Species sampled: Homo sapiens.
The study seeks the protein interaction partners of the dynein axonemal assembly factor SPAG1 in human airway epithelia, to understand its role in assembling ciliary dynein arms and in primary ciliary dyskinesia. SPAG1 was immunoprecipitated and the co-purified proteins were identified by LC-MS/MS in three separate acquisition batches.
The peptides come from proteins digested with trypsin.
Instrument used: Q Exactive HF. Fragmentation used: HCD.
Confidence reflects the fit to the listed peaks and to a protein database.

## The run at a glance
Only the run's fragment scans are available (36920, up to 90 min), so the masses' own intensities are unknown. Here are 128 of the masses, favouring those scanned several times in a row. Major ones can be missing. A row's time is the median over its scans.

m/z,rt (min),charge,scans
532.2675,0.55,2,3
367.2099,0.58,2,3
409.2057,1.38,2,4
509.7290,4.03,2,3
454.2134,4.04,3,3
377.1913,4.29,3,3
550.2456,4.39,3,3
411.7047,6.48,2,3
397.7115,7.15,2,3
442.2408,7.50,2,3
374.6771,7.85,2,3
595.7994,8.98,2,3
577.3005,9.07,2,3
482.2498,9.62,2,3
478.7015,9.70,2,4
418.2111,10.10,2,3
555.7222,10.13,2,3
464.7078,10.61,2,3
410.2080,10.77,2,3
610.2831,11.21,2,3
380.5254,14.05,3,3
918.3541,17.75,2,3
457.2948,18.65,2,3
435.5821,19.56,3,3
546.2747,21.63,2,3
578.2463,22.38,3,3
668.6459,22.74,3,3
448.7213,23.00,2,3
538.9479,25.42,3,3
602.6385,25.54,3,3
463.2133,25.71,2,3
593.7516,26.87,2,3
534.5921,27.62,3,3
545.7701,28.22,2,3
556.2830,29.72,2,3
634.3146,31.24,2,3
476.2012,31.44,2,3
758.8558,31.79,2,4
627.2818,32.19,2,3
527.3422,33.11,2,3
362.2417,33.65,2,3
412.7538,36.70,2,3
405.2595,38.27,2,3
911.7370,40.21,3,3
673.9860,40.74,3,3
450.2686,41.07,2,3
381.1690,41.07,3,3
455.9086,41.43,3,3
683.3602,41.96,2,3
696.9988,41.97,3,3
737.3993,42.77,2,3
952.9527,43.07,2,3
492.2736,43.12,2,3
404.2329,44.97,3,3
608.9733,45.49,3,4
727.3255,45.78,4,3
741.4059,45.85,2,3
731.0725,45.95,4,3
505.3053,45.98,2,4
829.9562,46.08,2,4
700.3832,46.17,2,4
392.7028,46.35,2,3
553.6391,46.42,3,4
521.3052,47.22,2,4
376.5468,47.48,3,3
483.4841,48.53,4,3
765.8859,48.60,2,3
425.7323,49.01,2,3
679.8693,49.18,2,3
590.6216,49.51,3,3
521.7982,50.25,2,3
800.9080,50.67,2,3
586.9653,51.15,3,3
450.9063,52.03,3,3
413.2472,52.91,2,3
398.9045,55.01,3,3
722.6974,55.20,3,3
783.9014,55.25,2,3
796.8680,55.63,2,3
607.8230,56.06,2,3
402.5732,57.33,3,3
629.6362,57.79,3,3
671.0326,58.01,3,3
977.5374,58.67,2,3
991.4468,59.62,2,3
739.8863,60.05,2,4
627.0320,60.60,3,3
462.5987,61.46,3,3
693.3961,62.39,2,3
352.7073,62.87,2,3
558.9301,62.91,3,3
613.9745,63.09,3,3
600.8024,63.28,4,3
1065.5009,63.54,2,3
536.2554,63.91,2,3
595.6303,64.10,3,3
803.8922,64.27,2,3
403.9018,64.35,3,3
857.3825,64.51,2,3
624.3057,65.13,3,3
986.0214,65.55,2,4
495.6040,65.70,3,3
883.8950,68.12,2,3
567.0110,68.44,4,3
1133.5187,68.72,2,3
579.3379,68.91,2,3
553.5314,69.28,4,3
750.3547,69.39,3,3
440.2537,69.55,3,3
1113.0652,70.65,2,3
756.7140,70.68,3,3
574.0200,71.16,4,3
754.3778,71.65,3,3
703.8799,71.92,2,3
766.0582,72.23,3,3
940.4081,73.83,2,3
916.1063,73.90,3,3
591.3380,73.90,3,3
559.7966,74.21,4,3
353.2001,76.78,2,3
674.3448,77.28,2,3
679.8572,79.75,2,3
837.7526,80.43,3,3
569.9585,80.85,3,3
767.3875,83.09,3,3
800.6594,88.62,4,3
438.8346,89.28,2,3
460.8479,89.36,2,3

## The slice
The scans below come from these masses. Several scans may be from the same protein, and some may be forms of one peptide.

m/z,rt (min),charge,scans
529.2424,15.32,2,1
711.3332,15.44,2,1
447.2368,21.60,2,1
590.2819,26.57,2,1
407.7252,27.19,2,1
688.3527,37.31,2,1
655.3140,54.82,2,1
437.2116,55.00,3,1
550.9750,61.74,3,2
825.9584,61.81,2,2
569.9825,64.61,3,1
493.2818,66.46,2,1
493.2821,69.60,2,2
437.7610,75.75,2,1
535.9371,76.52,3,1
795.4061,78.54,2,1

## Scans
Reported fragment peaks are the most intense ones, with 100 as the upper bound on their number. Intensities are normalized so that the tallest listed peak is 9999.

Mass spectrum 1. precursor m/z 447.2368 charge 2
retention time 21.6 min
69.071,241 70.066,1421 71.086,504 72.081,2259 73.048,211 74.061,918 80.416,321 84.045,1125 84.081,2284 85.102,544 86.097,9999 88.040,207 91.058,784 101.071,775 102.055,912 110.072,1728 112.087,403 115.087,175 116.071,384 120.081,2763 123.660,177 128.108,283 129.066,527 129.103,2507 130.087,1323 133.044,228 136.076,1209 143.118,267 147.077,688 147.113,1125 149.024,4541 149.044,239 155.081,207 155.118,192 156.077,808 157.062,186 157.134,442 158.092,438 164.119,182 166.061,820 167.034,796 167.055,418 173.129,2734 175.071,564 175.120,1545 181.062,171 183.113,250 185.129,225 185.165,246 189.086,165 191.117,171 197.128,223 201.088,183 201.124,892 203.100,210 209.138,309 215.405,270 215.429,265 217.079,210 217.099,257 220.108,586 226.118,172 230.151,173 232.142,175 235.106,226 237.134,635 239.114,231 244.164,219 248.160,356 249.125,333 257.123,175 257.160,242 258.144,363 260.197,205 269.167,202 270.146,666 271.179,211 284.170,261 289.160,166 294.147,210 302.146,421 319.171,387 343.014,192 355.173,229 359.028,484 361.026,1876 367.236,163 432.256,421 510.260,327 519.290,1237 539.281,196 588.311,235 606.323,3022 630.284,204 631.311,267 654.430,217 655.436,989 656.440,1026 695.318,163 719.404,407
Candidate: SSISSISGR
Estimated probability: 99%
Next best: none
From: Pleckstrin homology-like domain family B member 2 (PHLDB2, Q86SQ0)
Peak labels: 86.097 -> imm(L/I), 606.323 -> y6, 175.120 -> y1, 519.290 -> y5, 147.077 -> a2, 270.146 -> b3-H2O, 175.071 -> b2, 158.092 -> y1-NH3, 302.146 -> y3-NH3, 432.256 -> y4, 719.404 -> y7, 112.087 -> imm(R-NH3), 319.171 -> y3, 258.144 -> int(ISG), 588.311 -> y6-H2O, 157.062 -> b2-H2O, 232.142 -> y2

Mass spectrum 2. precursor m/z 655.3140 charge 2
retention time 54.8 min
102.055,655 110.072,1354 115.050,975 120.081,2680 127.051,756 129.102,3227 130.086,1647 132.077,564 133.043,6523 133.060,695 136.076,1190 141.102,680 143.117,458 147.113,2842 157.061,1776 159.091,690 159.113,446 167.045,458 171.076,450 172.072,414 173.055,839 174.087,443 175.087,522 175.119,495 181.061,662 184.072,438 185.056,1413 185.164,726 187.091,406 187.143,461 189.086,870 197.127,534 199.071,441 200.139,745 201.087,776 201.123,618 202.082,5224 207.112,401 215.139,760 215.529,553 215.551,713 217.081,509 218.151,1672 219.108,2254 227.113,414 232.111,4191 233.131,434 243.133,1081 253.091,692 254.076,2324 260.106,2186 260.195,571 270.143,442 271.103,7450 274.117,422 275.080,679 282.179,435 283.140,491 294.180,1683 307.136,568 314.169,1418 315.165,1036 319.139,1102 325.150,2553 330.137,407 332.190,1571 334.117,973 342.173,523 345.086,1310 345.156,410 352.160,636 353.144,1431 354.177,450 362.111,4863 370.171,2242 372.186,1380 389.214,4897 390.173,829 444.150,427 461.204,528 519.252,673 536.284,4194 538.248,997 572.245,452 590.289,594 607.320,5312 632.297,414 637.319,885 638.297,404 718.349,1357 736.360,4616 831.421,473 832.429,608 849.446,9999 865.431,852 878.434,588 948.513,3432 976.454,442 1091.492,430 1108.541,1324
Candidate: SNC(cam)VLEAFGNAK
Estimated probability: 99%
Next best: none
From: Unconventional myosin-Id (MYO1D, O94832)
Peak labels: 849.446 -> y8, 133.043 -> imm(C(cam)), 607.320 -> y6, 202.082 -> b2, 389.214 -> y4, 362.111 -> b3, 736.360 -> y7, 536.284 -> y5, 232.111 -> int(C(cam)V-CO), 948.513 -> y9, 129.102 -> y1-H2O, 147.113 -> y1, 120.081 -> imm(F), 260.106 -> int(C(cam)V), 218.151 -> y2, 130.086 -> y1-NH3, 332.190 -> y3, 314.169 -> int(LEA), 185.056 -> b2-NH3, 372.186 -> y4-NH3, 718.349 -> y7-H2O, 1108.541 -> y10, 345.086 -> b3-NH3, 319.139 -> int(FGN), 243.133 -> int(LE), 315.165 -> y3-NH3, 334.117 -> a3, 201.087 -> int(EA), 215.139 -> int(LE-CO), 200.139 -> y2-H2O, 275.080 -> int(NC(cam)), 519.252 -> y5-NH3, 102.055 -> imm(E), 201.123 -> y2-NH3, 832.429 -> y8-NH3, 590.289 -> y6-NH3, 174.087 -> a2, 184.072 -> b2-H2O, 444.150 -> b4-NH3, 172.072 -> int(GN)

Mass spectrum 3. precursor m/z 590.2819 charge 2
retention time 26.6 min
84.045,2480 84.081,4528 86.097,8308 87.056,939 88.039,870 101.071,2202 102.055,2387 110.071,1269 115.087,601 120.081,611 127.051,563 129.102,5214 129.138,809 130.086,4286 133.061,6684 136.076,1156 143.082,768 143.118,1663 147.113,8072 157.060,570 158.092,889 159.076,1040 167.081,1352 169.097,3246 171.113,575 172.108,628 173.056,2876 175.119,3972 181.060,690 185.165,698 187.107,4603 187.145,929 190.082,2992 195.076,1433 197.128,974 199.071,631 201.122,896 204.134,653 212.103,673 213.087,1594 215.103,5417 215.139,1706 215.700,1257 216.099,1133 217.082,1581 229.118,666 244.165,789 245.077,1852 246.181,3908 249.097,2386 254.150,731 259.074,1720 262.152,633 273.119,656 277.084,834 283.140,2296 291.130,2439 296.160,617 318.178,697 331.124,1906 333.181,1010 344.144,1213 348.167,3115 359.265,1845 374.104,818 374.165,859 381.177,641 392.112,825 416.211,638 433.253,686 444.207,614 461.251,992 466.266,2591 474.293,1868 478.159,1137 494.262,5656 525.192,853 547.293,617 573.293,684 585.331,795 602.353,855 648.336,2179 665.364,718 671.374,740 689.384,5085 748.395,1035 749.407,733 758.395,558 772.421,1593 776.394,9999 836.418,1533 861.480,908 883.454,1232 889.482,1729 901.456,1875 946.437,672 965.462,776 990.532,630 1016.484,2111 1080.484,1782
Candidate: VDEM(ox)SQDIVK
Estimated probability: 99%
Next best: none
From: Eukaryotic translation initiation factor 3 subunit H (EIF3H, O15372)
Peak labels: 86.097 -> imm(L/I), 147.113 -> y1, 215.103 -> b2, 129.102 -> y1-H2O, 689.384 -> y6, 187.107 -> a2, 84.081 -> imm(K-NH3), 130.086 -> y1-NH3, 246.181 -> y2, 84.045 -> imm(E-H2O), 102.055 -> imm(E), 101.071 -> imm(Q), 1016.484 -> y9-CH4SO, 331.124 -> int(SQD), 474.293 -> y4, 359.265 -> y3, 1080.484 -> y9, 772.421 -> y7-CH4SO, 836.418 -> y7, 344.144 -> b3, 478.159 -> int(M(ox)SQD), 88.039 -> imm(D), 602.353 -> y5, 392.112 -> int(DEM(ox)), 374.104 -> int(DEM(ox)-H2O), 585.331 -> y5-NH3, 965.462 -> y8, 671.374 -> y6-H2O, 444.207 -> int(SQDI)

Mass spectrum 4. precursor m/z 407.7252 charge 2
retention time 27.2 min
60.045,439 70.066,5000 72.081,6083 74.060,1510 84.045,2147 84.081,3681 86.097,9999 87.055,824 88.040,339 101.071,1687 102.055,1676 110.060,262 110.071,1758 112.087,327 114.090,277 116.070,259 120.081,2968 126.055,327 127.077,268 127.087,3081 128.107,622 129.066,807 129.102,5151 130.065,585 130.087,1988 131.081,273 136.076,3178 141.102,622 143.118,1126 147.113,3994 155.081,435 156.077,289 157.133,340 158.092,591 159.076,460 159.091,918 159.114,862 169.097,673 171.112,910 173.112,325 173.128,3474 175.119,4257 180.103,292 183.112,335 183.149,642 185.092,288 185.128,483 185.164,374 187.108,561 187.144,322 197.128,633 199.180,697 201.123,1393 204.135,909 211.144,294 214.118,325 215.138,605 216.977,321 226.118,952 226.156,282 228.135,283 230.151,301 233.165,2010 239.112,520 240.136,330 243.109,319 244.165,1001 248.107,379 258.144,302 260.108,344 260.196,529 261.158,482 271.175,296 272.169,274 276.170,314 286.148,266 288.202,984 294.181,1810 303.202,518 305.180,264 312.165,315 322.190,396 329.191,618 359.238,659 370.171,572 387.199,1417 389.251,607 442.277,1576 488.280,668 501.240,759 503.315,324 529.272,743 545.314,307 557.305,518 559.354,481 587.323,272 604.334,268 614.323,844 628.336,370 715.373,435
Candidate: VSADLGPR
Estimated probability: 80%
Next best: VSADLPGR (10%)
From: Probable G-protein coupled receptor 179 (GPR179, Q6PRD1), if the peptide is right
Peak labels (first sequence): 86.097 -> imm(L/I), 72.081 -> imm(V), 70.066 -> imm(P), 175.119 -> y1, 442.277 -> y4, 159.114 -> a2, 169.097 -> b2-H2O, 329.191 -> y3, 158.092 -> y1-NH3, 187.108 -> b2, 557.305 -> y5, 60.045 -> imm(S), 715.373 -> y7, 628.336 -> y6, 88.040 -> imm(D), 240.136 -> b3-H2O, 112.087 -> imm(R-NH3), 312.165 -> y3-NH3, 258.144 -> b3, 230.151 -> a3, 272.169 -> y2

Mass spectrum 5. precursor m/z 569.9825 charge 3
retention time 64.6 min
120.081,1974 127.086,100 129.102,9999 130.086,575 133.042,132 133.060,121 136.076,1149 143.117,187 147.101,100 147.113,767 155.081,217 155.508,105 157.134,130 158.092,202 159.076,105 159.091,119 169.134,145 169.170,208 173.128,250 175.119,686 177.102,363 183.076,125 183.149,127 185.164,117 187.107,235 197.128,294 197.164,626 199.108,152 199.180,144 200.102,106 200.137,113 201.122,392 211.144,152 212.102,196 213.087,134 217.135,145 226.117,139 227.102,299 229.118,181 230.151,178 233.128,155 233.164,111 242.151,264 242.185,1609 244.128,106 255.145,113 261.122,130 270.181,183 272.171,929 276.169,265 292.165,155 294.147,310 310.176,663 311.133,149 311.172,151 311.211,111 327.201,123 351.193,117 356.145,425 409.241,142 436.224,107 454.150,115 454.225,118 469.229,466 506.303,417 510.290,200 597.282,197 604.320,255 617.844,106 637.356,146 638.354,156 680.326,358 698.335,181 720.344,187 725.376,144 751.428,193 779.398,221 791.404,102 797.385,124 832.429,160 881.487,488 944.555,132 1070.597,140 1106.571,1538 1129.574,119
Candidate: (cam)-VIGFKPEEIQTVYK
Estimated probability: 75%
Next best: none
From: Unconventional myosin-Id (MYO1D, O94832), if the peptide is right
Peak labels: 129.102 -> a1, 120.081 -> imm(F), 242.185 -> a2, 1106.571 -> y9, 136.076 -> imm(Y), 147.113 -> y1, 310.176 -> y2, 130.086 -> y1-NH3, 469.229 -> int(PEEI), 356.145 -> int(PEE), 201.122 -> int(TV), 227.102 -> int(PE), 276.169 -> int(FK), 242.151 -> int(IQ), 173.128 -> int(TV-CO), 510.290 -> y4, 751.428 -> y6, 270.181 -> b2, 698.335 -> int(PEEIQT), 638.354 -> y5, 292.165 -> y2-H2O, 199.108 -> int(PE-CO), 409.241 -> y3, 1070.597 -> b9, 327.201 -> b3, 617.844 -> y10++

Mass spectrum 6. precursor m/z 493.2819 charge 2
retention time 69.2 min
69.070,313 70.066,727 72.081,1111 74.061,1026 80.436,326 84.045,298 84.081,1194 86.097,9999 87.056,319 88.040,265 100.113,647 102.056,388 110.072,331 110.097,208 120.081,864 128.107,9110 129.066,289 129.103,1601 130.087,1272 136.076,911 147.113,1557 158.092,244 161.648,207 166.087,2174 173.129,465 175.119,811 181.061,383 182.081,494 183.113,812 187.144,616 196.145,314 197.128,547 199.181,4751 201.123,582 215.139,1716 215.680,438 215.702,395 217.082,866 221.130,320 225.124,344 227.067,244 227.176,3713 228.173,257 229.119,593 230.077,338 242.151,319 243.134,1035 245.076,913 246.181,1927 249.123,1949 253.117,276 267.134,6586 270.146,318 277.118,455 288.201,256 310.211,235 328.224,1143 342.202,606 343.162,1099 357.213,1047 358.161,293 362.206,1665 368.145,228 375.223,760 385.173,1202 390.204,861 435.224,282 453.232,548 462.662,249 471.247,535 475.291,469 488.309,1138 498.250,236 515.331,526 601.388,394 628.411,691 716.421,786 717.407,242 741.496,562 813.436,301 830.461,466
Candidate: (ac)-INDIIEVK
Estimated probability: 90%
Next best: none
From: Unconventional myosin-Id (MYO1D, O94832)
Peak labels: 86.097 -> imm(L/I), 128.107 -> a1, 246.181 -> y2, 129.103 -> y1-H2O, 147.113 -> y1, 130.087 -> y1-NH3, 385.173 -> b3, 84.081 -> imm(K-NH3), 488.309 -> y4, 72.081 -> imm(V), 343.162 -> int(NDI), 357.213 -> y3-H2O, 716.421 -> y6, 375.223 -> y3, 342.202 -> int(DII), 471.247 -> int(DIIE), 830.461 -> y7, 601.388 -> y5, 102.056 -> imm(E), 87.056 -> imm(N), 242.151 -> a2, 270.146 -> b2, 813.436 -> y7-NH3, 84.045 -> imm(E-H2O), 253.117 -> b2-NH3, 88.040 -> imm(D), 228.173 -> y2-H2O, 498.250 -> b4, 368.145 -> b3-NH3

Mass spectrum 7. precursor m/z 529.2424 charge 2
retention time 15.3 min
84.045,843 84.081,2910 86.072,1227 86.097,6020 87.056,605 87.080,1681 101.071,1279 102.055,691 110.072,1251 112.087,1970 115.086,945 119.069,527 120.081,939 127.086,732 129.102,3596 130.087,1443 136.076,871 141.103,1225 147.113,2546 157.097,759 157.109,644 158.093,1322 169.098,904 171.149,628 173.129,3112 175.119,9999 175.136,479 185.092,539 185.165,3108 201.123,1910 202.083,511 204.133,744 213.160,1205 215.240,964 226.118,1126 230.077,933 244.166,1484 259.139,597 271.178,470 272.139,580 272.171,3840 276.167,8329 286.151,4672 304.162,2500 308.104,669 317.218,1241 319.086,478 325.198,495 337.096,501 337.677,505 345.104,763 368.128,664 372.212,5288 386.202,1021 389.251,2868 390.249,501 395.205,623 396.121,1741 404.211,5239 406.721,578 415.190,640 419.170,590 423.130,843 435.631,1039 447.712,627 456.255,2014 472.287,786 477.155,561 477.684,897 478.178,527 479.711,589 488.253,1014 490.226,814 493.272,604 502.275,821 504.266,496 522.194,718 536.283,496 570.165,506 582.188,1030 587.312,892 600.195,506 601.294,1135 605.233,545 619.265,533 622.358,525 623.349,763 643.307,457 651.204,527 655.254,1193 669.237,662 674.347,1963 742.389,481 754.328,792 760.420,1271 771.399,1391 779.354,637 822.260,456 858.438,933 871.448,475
Candidate: VC(triox)RDM(ox)ITR
Estimated probability: 90%
Next best: none
From: Polyadenylate-binding protein 1 (PABPC1, P11940) (or a close relative)
Peak labels: 175.119 -> y1, 276.167 -> y2, 86.097 -> imm(L/I), 372.212 -> y6-CH4SO++, 404.211 -> y6++, 389.251 -> y3, 112.087 -> imm(R-NH3), 158.093 -> y1-NH3, 587.312 -> y5-CH4SO, 423.130 -> int(C(triox)RD), 472.287 -> y4-CH4SO, 522.194 -> b4, 669.237 -> b5, 157.109 -> y1-H2O, 447.712 -> y7-CH4SO++, 395.205 -> y6-H2O++, 259.139 -> y2-NH3, 419.170 -> int(RDM(ox)), 479.711 -> y7++, 605.233 -> b5-CH4SO, 570.165 -> int(C(triox)RDM(ox)), 536.283 -> y4

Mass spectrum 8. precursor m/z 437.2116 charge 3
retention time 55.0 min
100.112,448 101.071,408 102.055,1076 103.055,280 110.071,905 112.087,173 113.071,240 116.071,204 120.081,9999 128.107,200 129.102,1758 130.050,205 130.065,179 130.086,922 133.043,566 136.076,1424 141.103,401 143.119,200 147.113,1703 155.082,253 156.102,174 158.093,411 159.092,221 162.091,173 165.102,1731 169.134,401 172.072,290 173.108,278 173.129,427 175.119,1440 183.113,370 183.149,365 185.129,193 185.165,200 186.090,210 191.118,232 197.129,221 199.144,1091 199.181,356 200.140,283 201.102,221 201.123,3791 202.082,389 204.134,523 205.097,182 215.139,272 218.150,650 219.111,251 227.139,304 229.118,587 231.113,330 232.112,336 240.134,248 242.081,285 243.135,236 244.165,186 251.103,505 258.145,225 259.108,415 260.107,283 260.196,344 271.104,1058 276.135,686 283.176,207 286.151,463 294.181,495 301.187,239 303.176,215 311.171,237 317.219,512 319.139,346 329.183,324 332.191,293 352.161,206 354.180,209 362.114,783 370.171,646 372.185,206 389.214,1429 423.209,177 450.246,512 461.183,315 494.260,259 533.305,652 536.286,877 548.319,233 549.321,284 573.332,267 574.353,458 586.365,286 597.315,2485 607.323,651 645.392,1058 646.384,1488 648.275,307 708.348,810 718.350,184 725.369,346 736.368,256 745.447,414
Same neutral mass as scan 2, at another charge and at about the same time. The peaks in common include scan 2's b3, y1, y2, y3, y4, y5, y6 and y7.
Candidate: SNC(cam)VLEAFGNAK
Estimated probability: 99%
Next best: none
From: Unconventional myosin-Id (MYO1D, O94832)
Peak labels: 120.081 -> imm(F), 201.123 -> y2-NH3, 129.102 -> y1-H2O, 147.113 -> y1, 389.214 -> y4, 102.055 -> imm(E), 130.086 -> y1-NH3, 536.286 -> y5, 362.114 -> b3, 276.135 -> int(AFG), 607.323 -> y6, 218.150 -> y2, 133.043 -> imm(C(cam)), 202.082 -> b2, 319.139 -> int(FGN), 461.183 -> b4, 332.191 -> y3, 200.140 -> y2-H2O, 736.368 -> y7, 372.185 -> y4-NH3, 718.350 -> y7-H2O

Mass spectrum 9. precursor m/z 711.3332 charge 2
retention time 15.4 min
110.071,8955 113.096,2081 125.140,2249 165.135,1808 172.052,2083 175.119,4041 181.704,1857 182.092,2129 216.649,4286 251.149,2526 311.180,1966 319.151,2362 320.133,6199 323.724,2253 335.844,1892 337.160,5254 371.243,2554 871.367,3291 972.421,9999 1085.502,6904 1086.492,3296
Candidate: QAHLTNQYM(diox)QR
Estimated probability: 35%
Next best: none
From: Polyadenylate-binding protein 1 (PABPC1, P11940), if the peptide is right
Peak labels: 972.421 -> y7, 110.071 -> imm(H), 1085.502 -> y8, 320.133 -> b3-NH3, 337.160 -> b3, 175.119 -> y1, 871.367 -> y6, 251.149 -> int(HL), 319.151 -> b3-H2O, 182.092 -> b2-H2O

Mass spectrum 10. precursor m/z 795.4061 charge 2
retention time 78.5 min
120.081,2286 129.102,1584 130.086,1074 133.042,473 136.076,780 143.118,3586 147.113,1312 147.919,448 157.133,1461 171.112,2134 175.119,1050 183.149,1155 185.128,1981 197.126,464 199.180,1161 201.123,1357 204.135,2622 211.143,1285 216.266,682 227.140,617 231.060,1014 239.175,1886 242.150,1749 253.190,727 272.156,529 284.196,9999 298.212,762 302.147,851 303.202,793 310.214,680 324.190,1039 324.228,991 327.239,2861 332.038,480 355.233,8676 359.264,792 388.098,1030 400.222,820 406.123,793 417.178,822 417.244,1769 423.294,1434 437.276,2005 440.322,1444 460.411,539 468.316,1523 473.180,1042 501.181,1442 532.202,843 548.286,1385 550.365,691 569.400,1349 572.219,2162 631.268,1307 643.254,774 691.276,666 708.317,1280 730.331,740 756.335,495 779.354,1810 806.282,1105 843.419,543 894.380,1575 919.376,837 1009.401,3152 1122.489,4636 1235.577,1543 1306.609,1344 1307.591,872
Candidate: GIIAILDDAC(cam)MNVGK
Estimated probability: 99%
Next best: none
From: Unconventional myosin-Id (MYO1D, O94832)
Peak labels: 284.196 -> b3, 355.233 -> b4, 1122.489 -> y10, 143.118 -> a2, 1009.401 -> y9, 327.239 -> a4, 204.135 -> y2, 171.112 -> b2, 185.128 -> int(IA), 779.354 -> y7, 417.244 -> y4, 129.102 -> y1-H2O, 894.380 -> y8, 1235.577 -> y11, 468.316 -> b5, 157.133 -> int(IA-CO), 440.322 -> a5, 548.286 -> y5, 1306.609 -> y12, 147.113 -> y1, 708.317 -> y6, 130.086 -> y1-NH3, 231.060 -> int(DD), 400.222 -> y4-NH3, 303.202 -> y3, 406.123 -> int(C(cam)MN), 298.212 -> int(IIA), 133.042 -> imm(C(cam))

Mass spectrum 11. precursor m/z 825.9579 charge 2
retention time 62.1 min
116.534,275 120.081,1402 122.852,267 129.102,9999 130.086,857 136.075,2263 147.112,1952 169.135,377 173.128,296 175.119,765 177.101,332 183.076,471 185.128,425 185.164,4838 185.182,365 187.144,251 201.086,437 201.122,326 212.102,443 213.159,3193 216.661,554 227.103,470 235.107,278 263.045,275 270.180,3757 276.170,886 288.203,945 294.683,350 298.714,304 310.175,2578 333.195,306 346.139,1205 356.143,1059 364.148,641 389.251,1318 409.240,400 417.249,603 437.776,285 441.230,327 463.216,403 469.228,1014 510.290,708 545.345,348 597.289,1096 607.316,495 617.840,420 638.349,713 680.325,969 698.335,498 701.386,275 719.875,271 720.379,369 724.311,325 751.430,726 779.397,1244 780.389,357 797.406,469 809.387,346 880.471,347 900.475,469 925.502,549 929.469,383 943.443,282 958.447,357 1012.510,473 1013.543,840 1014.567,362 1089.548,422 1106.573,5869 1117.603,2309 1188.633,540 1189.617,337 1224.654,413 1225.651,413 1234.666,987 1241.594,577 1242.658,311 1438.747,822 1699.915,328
Candidate: VIGFKPEEIQTVYK
Estimated probability: 99%
Next best: none
From: Unconventional myosin-Id (MYO1D, O94832)
Peak labels: 129.102 -> y1-H2O, 1106.573 -> y9, 185.164 -> a2, 270.180 -> b3, 213.159 -> b2, 310.175 -> y2, 136.075 -> imm(Y), 147.112 -> y1, 120.081 -> imm(F), 389.251 -> a4, 597.289 -> int(PEEIQ), 356.143 -> int(PEE), 469.228 -> int(PEEI), 1234.666 -> y10, 276.170 -> int(FK), 130.086 -> y1-NH3, 1438.747 -> y12, 751.430 -> y6, 638.349 -> y5, 510.290 -> y4, 417.249 -> b4, 698.335 -> int(PEEIQT), 227.103 -> int(PE), 900.475 -> b8, 1089.548 -> y9-NH3, 617.840 -> y10++, 1224.654 -> b11-H2O, 1225.651 -> b11-NH3, 409.240 -> y3, 720.379 -> y12++ M+1, 545.345 -> b5, 880.471 -> y7, 201.122 -> int(TV), 1242.658 -> b11, 173.128 -> int(TV-CO), 719.875 -> y12++

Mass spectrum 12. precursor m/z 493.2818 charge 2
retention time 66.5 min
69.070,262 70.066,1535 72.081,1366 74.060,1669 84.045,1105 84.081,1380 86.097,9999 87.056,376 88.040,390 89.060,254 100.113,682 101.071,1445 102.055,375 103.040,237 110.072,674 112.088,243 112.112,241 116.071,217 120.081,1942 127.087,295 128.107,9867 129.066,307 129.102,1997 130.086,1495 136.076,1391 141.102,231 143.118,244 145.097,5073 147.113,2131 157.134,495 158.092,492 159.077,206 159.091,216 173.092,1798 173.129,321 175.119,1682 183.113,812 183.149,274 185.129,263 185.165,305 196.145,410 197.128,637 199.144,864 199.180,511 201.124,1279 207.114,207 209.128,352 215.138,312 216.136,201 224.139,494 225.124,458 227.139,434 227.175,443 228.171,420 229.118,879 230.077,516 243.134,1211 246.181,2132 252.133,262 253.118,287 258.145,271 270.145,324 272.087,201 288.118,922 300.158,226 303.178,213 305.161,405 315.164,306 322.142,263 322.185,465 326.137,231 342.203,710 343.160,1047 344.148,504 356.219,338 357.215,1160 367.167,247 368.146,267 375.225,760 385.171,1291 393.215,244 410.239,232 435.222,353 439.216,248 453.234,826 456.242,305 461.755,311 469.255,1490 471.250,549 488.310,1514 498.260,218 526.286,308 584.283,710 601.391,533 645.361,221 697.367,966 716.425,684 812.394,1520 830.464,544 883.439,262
The same precursor as scan 6, but 3 min earlier. Recurring here: scan 6's b4, y1, y2, y3, y4, y5, y6 and y7.
Candidate: (ac)-INDIIEVK
Estimated probability: 90%
Next best: none
From: Unconventional myosin-Id (MYO1D, O94832)
Peak labels: 86.097 -> imm(L/I), 128.107 -> a1, 246.181 -> y2, 147.113 -> y1, 129.102 -> y1-H2O, 488.310 -> y4, 130.086 -> y1-NH3, 84.081 -> imm(K-NH3), 72.081 -> imm(V), 385.171 -> b3, 357.215 -> y3-H2O, 84.045 -> imm(E-H2O), 343.160 -> int(NDI), 375.225 -> y3, 342.203 -> int(DII), 716.425 -> y6, 830.464 -> y7, 601.391 -> y5, 228.171 -> y2-H2O, 88.040 -> imm(D), 87.056 -> imm(N), 102.055 -> imm(E), 356.219 -> int(IIE), 270.145 -> b2, 253.118 -> b2-NH3, 368.146 -> b3-NH3, 252.133 -> b2-H2O, 367.167 -> b3-H2O, 498.260 -> b4

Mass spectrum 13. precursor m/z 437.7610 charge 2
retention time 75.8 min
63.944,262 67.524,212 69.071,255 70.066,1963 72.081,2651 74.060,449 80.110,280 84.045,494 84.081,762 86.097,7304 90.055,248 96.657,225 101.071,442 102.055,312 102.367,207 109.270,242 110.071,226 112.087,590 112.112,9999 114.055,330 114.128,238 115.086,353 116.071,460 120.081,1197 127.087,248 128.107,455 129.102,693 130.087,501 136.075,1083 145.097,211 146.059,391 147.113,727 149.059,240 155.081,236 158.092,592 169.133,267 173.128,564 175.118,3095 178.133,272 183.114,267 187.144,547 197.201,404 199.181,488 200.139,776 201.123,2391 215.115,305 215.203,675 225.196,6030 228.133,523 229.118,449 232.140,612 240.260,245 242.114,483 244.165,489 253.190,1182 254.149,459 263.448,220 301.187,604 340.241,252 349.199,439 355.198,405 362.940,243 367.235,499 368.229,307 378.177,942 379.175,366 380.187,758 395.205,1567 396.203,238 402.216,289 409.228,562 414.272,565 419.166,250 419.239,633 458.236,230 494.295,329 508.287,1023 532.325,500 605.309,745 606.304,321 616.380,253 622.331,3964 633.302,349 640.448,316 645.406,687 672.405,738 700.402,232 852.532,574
Candidate: (+26)-LLNIYGR
Estimated probability: 90%
Next best: none
From: Unconventional myosin-Id (MYO1D, O94832)
Peak labels: 112.112 -> a1, 86.097 -> imm(L/I), 225.196 -> a2, 622.331 -> y5, 175.118 -> y1, 395.205 -> y3, 253.190 -> b2, 136.075 -> imm(Y), 508.287 -> y4, 378.177 -> y3-NH3, 200.139 -> int(LN-CO), 605.309 -> y5-NH3, 672.405 -> a6, 232.140 -> y2, 158.092 -> y1-NH3, 112.087 -> imm(R-NH3), 228.133 -> int(LN), 367.235 -> b3, 215.115 -> y2-NH3, 700.402 -> b6

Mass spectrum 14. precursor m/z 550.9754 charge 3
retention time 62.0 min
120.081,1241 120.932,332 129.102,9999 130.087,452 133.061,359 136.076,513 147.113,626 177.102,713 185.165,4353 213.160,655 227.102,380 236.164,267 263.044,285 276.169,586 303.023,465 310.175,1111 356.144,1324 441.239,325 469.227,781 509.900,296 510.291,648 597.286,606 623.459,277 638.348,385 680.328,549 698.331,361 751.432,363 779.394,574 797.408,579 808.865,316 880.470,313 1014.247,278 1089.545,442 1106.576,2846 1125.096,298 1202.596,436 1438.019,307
Same neutral mass as scan 11, in a different charge state and at about the same time. Shared peaks include that scan's b2, y1, y2, y4, y5, y6, y7 and y9.
Candidate: VIGFKPEEIQTVYK
Estimated probability: 99%
Next best: none
From: Unconventional myosin-Id (MYO1D, O94832)
Peak labels: 129.102 -> y1-H2O, 185.165 -> a2, 1106.576 -> y9, 356.144 -> int(PEE), 120.081 -> imm(F), 310.175 -> y2, 469.227 -> int(PEEI), 213.160 -> b2, 510.291 -> y4, 147.113 -> y1, 597.286 -> int(PEEIQ), 276.169 -> int(FK), 136.076 -> imm(Y), 130.087 -> y1-NH3, 1089.545 -> y9-NH3, 638.348 -> y5, 227.102 -> int(PE), 751.432 -> y6, 698.331 -> int(PEEIQT), 880.470 -> y7

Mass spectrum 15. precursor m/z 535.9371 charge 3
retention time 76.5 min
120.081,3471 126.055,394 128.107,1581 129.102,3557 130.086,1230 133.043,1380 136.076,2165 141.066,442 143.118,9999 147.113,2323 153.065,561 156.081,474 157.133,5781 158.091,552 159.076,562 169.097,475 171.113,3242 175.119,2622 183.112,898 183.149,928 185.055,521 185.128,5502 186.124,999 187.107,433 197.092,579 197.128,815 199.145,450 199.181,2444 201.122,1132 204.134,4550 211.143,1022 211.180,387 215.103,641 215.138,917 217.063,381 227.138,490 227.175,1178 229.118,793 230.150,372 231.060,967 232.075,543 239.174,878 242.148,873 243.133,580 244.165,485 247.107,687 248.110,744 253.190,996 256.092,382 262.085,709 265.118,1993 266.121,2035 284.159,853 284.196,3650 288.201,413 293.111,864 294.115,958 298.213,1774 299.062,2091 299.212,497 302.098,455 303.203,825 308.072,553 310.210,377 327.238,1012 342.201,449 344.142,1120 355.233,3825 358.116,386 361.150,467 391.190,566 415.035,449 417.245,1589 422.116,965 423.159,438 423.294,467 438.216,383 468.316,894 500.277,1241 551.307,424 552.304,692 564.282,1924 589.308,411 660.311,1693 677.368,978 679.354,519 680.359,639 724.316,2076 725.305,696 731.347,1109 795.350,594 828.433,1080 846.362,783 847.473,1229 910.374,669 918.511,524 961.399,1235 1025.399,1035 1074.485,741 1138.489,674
Relative to scan 10, this peptide measures about 15.99 Da heavier. Shared peaks include that scan's b2, b3, b4, b5, y1, y2, y3 and y4. Moved by the same mass: that scan's y5 to 564.282, y6 to 724.316, y7 to 795.350, y8 to 910.374, y9 to 1025.399.
Candidate: GIIAILDDAC(cam)M(ox)NVGK
Estimated probability: 99%
Next best: none
From: Unconventional myosin-Id (MYO1D, O94832)
Peak labels: 143.118 -> a2, 204.134 -> y2, 355.233 -> b4, 284.196 -> b3, 129.102 -> y1-H2O, 171.113 -> b2, 147.113 -> y1, 724.316 -> y6, 564.282 -> y5, 298.213 -> int(IIA), 660.311 -> y6-CH4SO, 417.245 -> y4, 133.043 -> imm(C(cam)), 961.399 -> y9-CH4SO, 130.086 -> y1-NH3, 344.142 -> int(LDD), 731.347 -> y7-CH4SO, 1025.399 -> y9, 327.238 -> a4, 186.124 -> y2-H2O, 422.116 -> int(C(cam)M(ox)N), 468.316 -> b5, 303.203 -> y3, 1074.485 -> y10-CH4SO, 1138.489 -> y10, 910.374 -> y8, 795.350 -> y7, 302.098 -> int(DDA), 342.201 -> int(ILD), 187.107 -> y2-NH3

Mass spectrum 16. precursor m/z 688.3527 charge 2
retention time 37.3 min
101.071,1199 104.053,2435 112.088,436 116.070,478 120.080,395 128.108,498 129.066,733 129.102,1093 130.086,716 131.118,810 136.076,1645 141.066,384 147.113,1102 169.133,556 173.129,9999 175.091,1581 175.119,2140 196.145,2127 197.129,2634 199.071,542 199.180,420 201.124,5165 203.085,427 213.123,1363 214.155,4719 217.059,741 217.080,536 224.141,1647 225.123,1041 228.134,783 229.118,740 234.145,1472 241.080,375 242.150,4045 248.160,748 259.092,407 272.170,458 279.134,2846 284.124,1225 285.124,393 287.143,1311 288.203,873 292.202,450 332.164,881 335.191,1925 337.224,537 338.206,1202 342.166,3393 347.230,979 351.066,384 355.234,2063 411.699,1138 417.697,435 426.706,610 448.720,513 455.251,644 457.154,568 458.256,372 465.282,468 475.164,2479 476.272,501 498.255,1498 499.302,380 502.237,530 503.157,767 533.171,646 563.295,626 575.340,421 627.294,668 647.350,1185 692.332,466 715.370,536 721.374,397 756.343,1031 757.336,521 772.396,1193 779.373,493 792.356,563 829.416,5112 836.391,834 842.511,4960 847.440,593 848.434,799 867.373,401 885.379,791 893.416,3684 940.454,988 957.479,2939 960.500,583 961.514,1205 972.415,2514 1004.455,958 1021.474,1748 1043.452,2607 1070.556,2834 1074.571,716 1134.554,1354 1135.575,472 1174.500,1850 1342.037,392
Candidate: QLLQGGSEQM(ox)LR
Estimated probability: 99%
Next best: none
From: Unconventional myosin-Id (MYO1D, O94832)
Peak labels: 829.416 -> y8-CH4SO, 214.155 -> a2, 242.150 -> b2, 893.416 -> y8, 957.479 -> y9-CH4SO, 1070.556 -> y10-CH4SO, 104.053 -> imm(M), 175.119 -> y1, 355.234 -> b3, 1021.474 -> y9, 224.141 -> b2-H2O, 1134.554 -> y10, 338.206 -> b3-NH3, 101.071 -> a1, 772.396 -> y7-CH4SO, 225.123 -> b2-NH3, 1004.455 -> y9-NH3, 288.203 -> y2, 836.391 -> y7, 563.295 -> y4, 337.224 -> b3-H2O, 715.370 -> y6-CH4SO, 502.237 -> y9-H2O++, 779.373 -> y6, 465.282 -> b4-H2O, 692.332 -> y5, 112.088 -> imm(R-NH3), 499.302 -> y4-CH4SO

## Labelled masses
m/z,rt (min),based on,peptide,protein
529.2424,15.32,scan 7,VC(triox)RDM(ox)ITR,PABPC1 (or a close relative)
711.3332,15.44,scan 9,QAHLTNQYM(diox)QR (only a guess),"PABPC1, if the peptide is right"
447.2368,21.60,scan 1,SSISSISGR,PHLDB2
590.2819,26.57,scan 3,VDEM(ox)SQDIVK,EIF3H
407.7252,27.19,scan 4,VSADLGPR (uncertain),"GPR179, if the peptide is right"
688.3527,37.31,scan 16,QLLQGGSEQM(ox)LR,MYO1D
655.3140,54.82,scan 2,SNC(cam)VLEAFGNAK,MYO1D
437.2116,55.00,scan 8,SNC(cam)VLEAFGNAK,MYO1D
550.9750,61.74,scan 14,VIGFKPEEIQTVYK,MYO1D
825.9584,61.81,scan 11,VIGFKPEEIQTVYK,MYO1D
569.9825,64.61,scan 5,(cam)-VIGFKPEEIQTVYK (uncertain),"MYO1D, if the peptide is right"
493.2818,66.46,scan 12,(ac)-INDIIEVK,MYO1D
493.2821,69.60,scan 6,(ac)-INDIIEVK,MYO1D
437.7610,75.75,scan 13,(+26)-LLNIYGR,MYO1D
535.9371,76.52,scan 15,GIIAILDDAC(cam)M(ox)NVGK,MYO1D
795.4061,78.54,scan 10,GIIAILDDAC(cam)MNVGK,MYO1D

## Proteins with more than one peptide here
- Scans 2, 6, 8, 10, 11, 12, 13, 14, 15 and 16: 6 peptides of Unconventional myosin-Id (MYO1D, O94832). These scans cover residues 54-60, 141-152, 206-217, 256-269, 359-366 and 451-465 of its 1006 residues. Scan 5 may belong here too.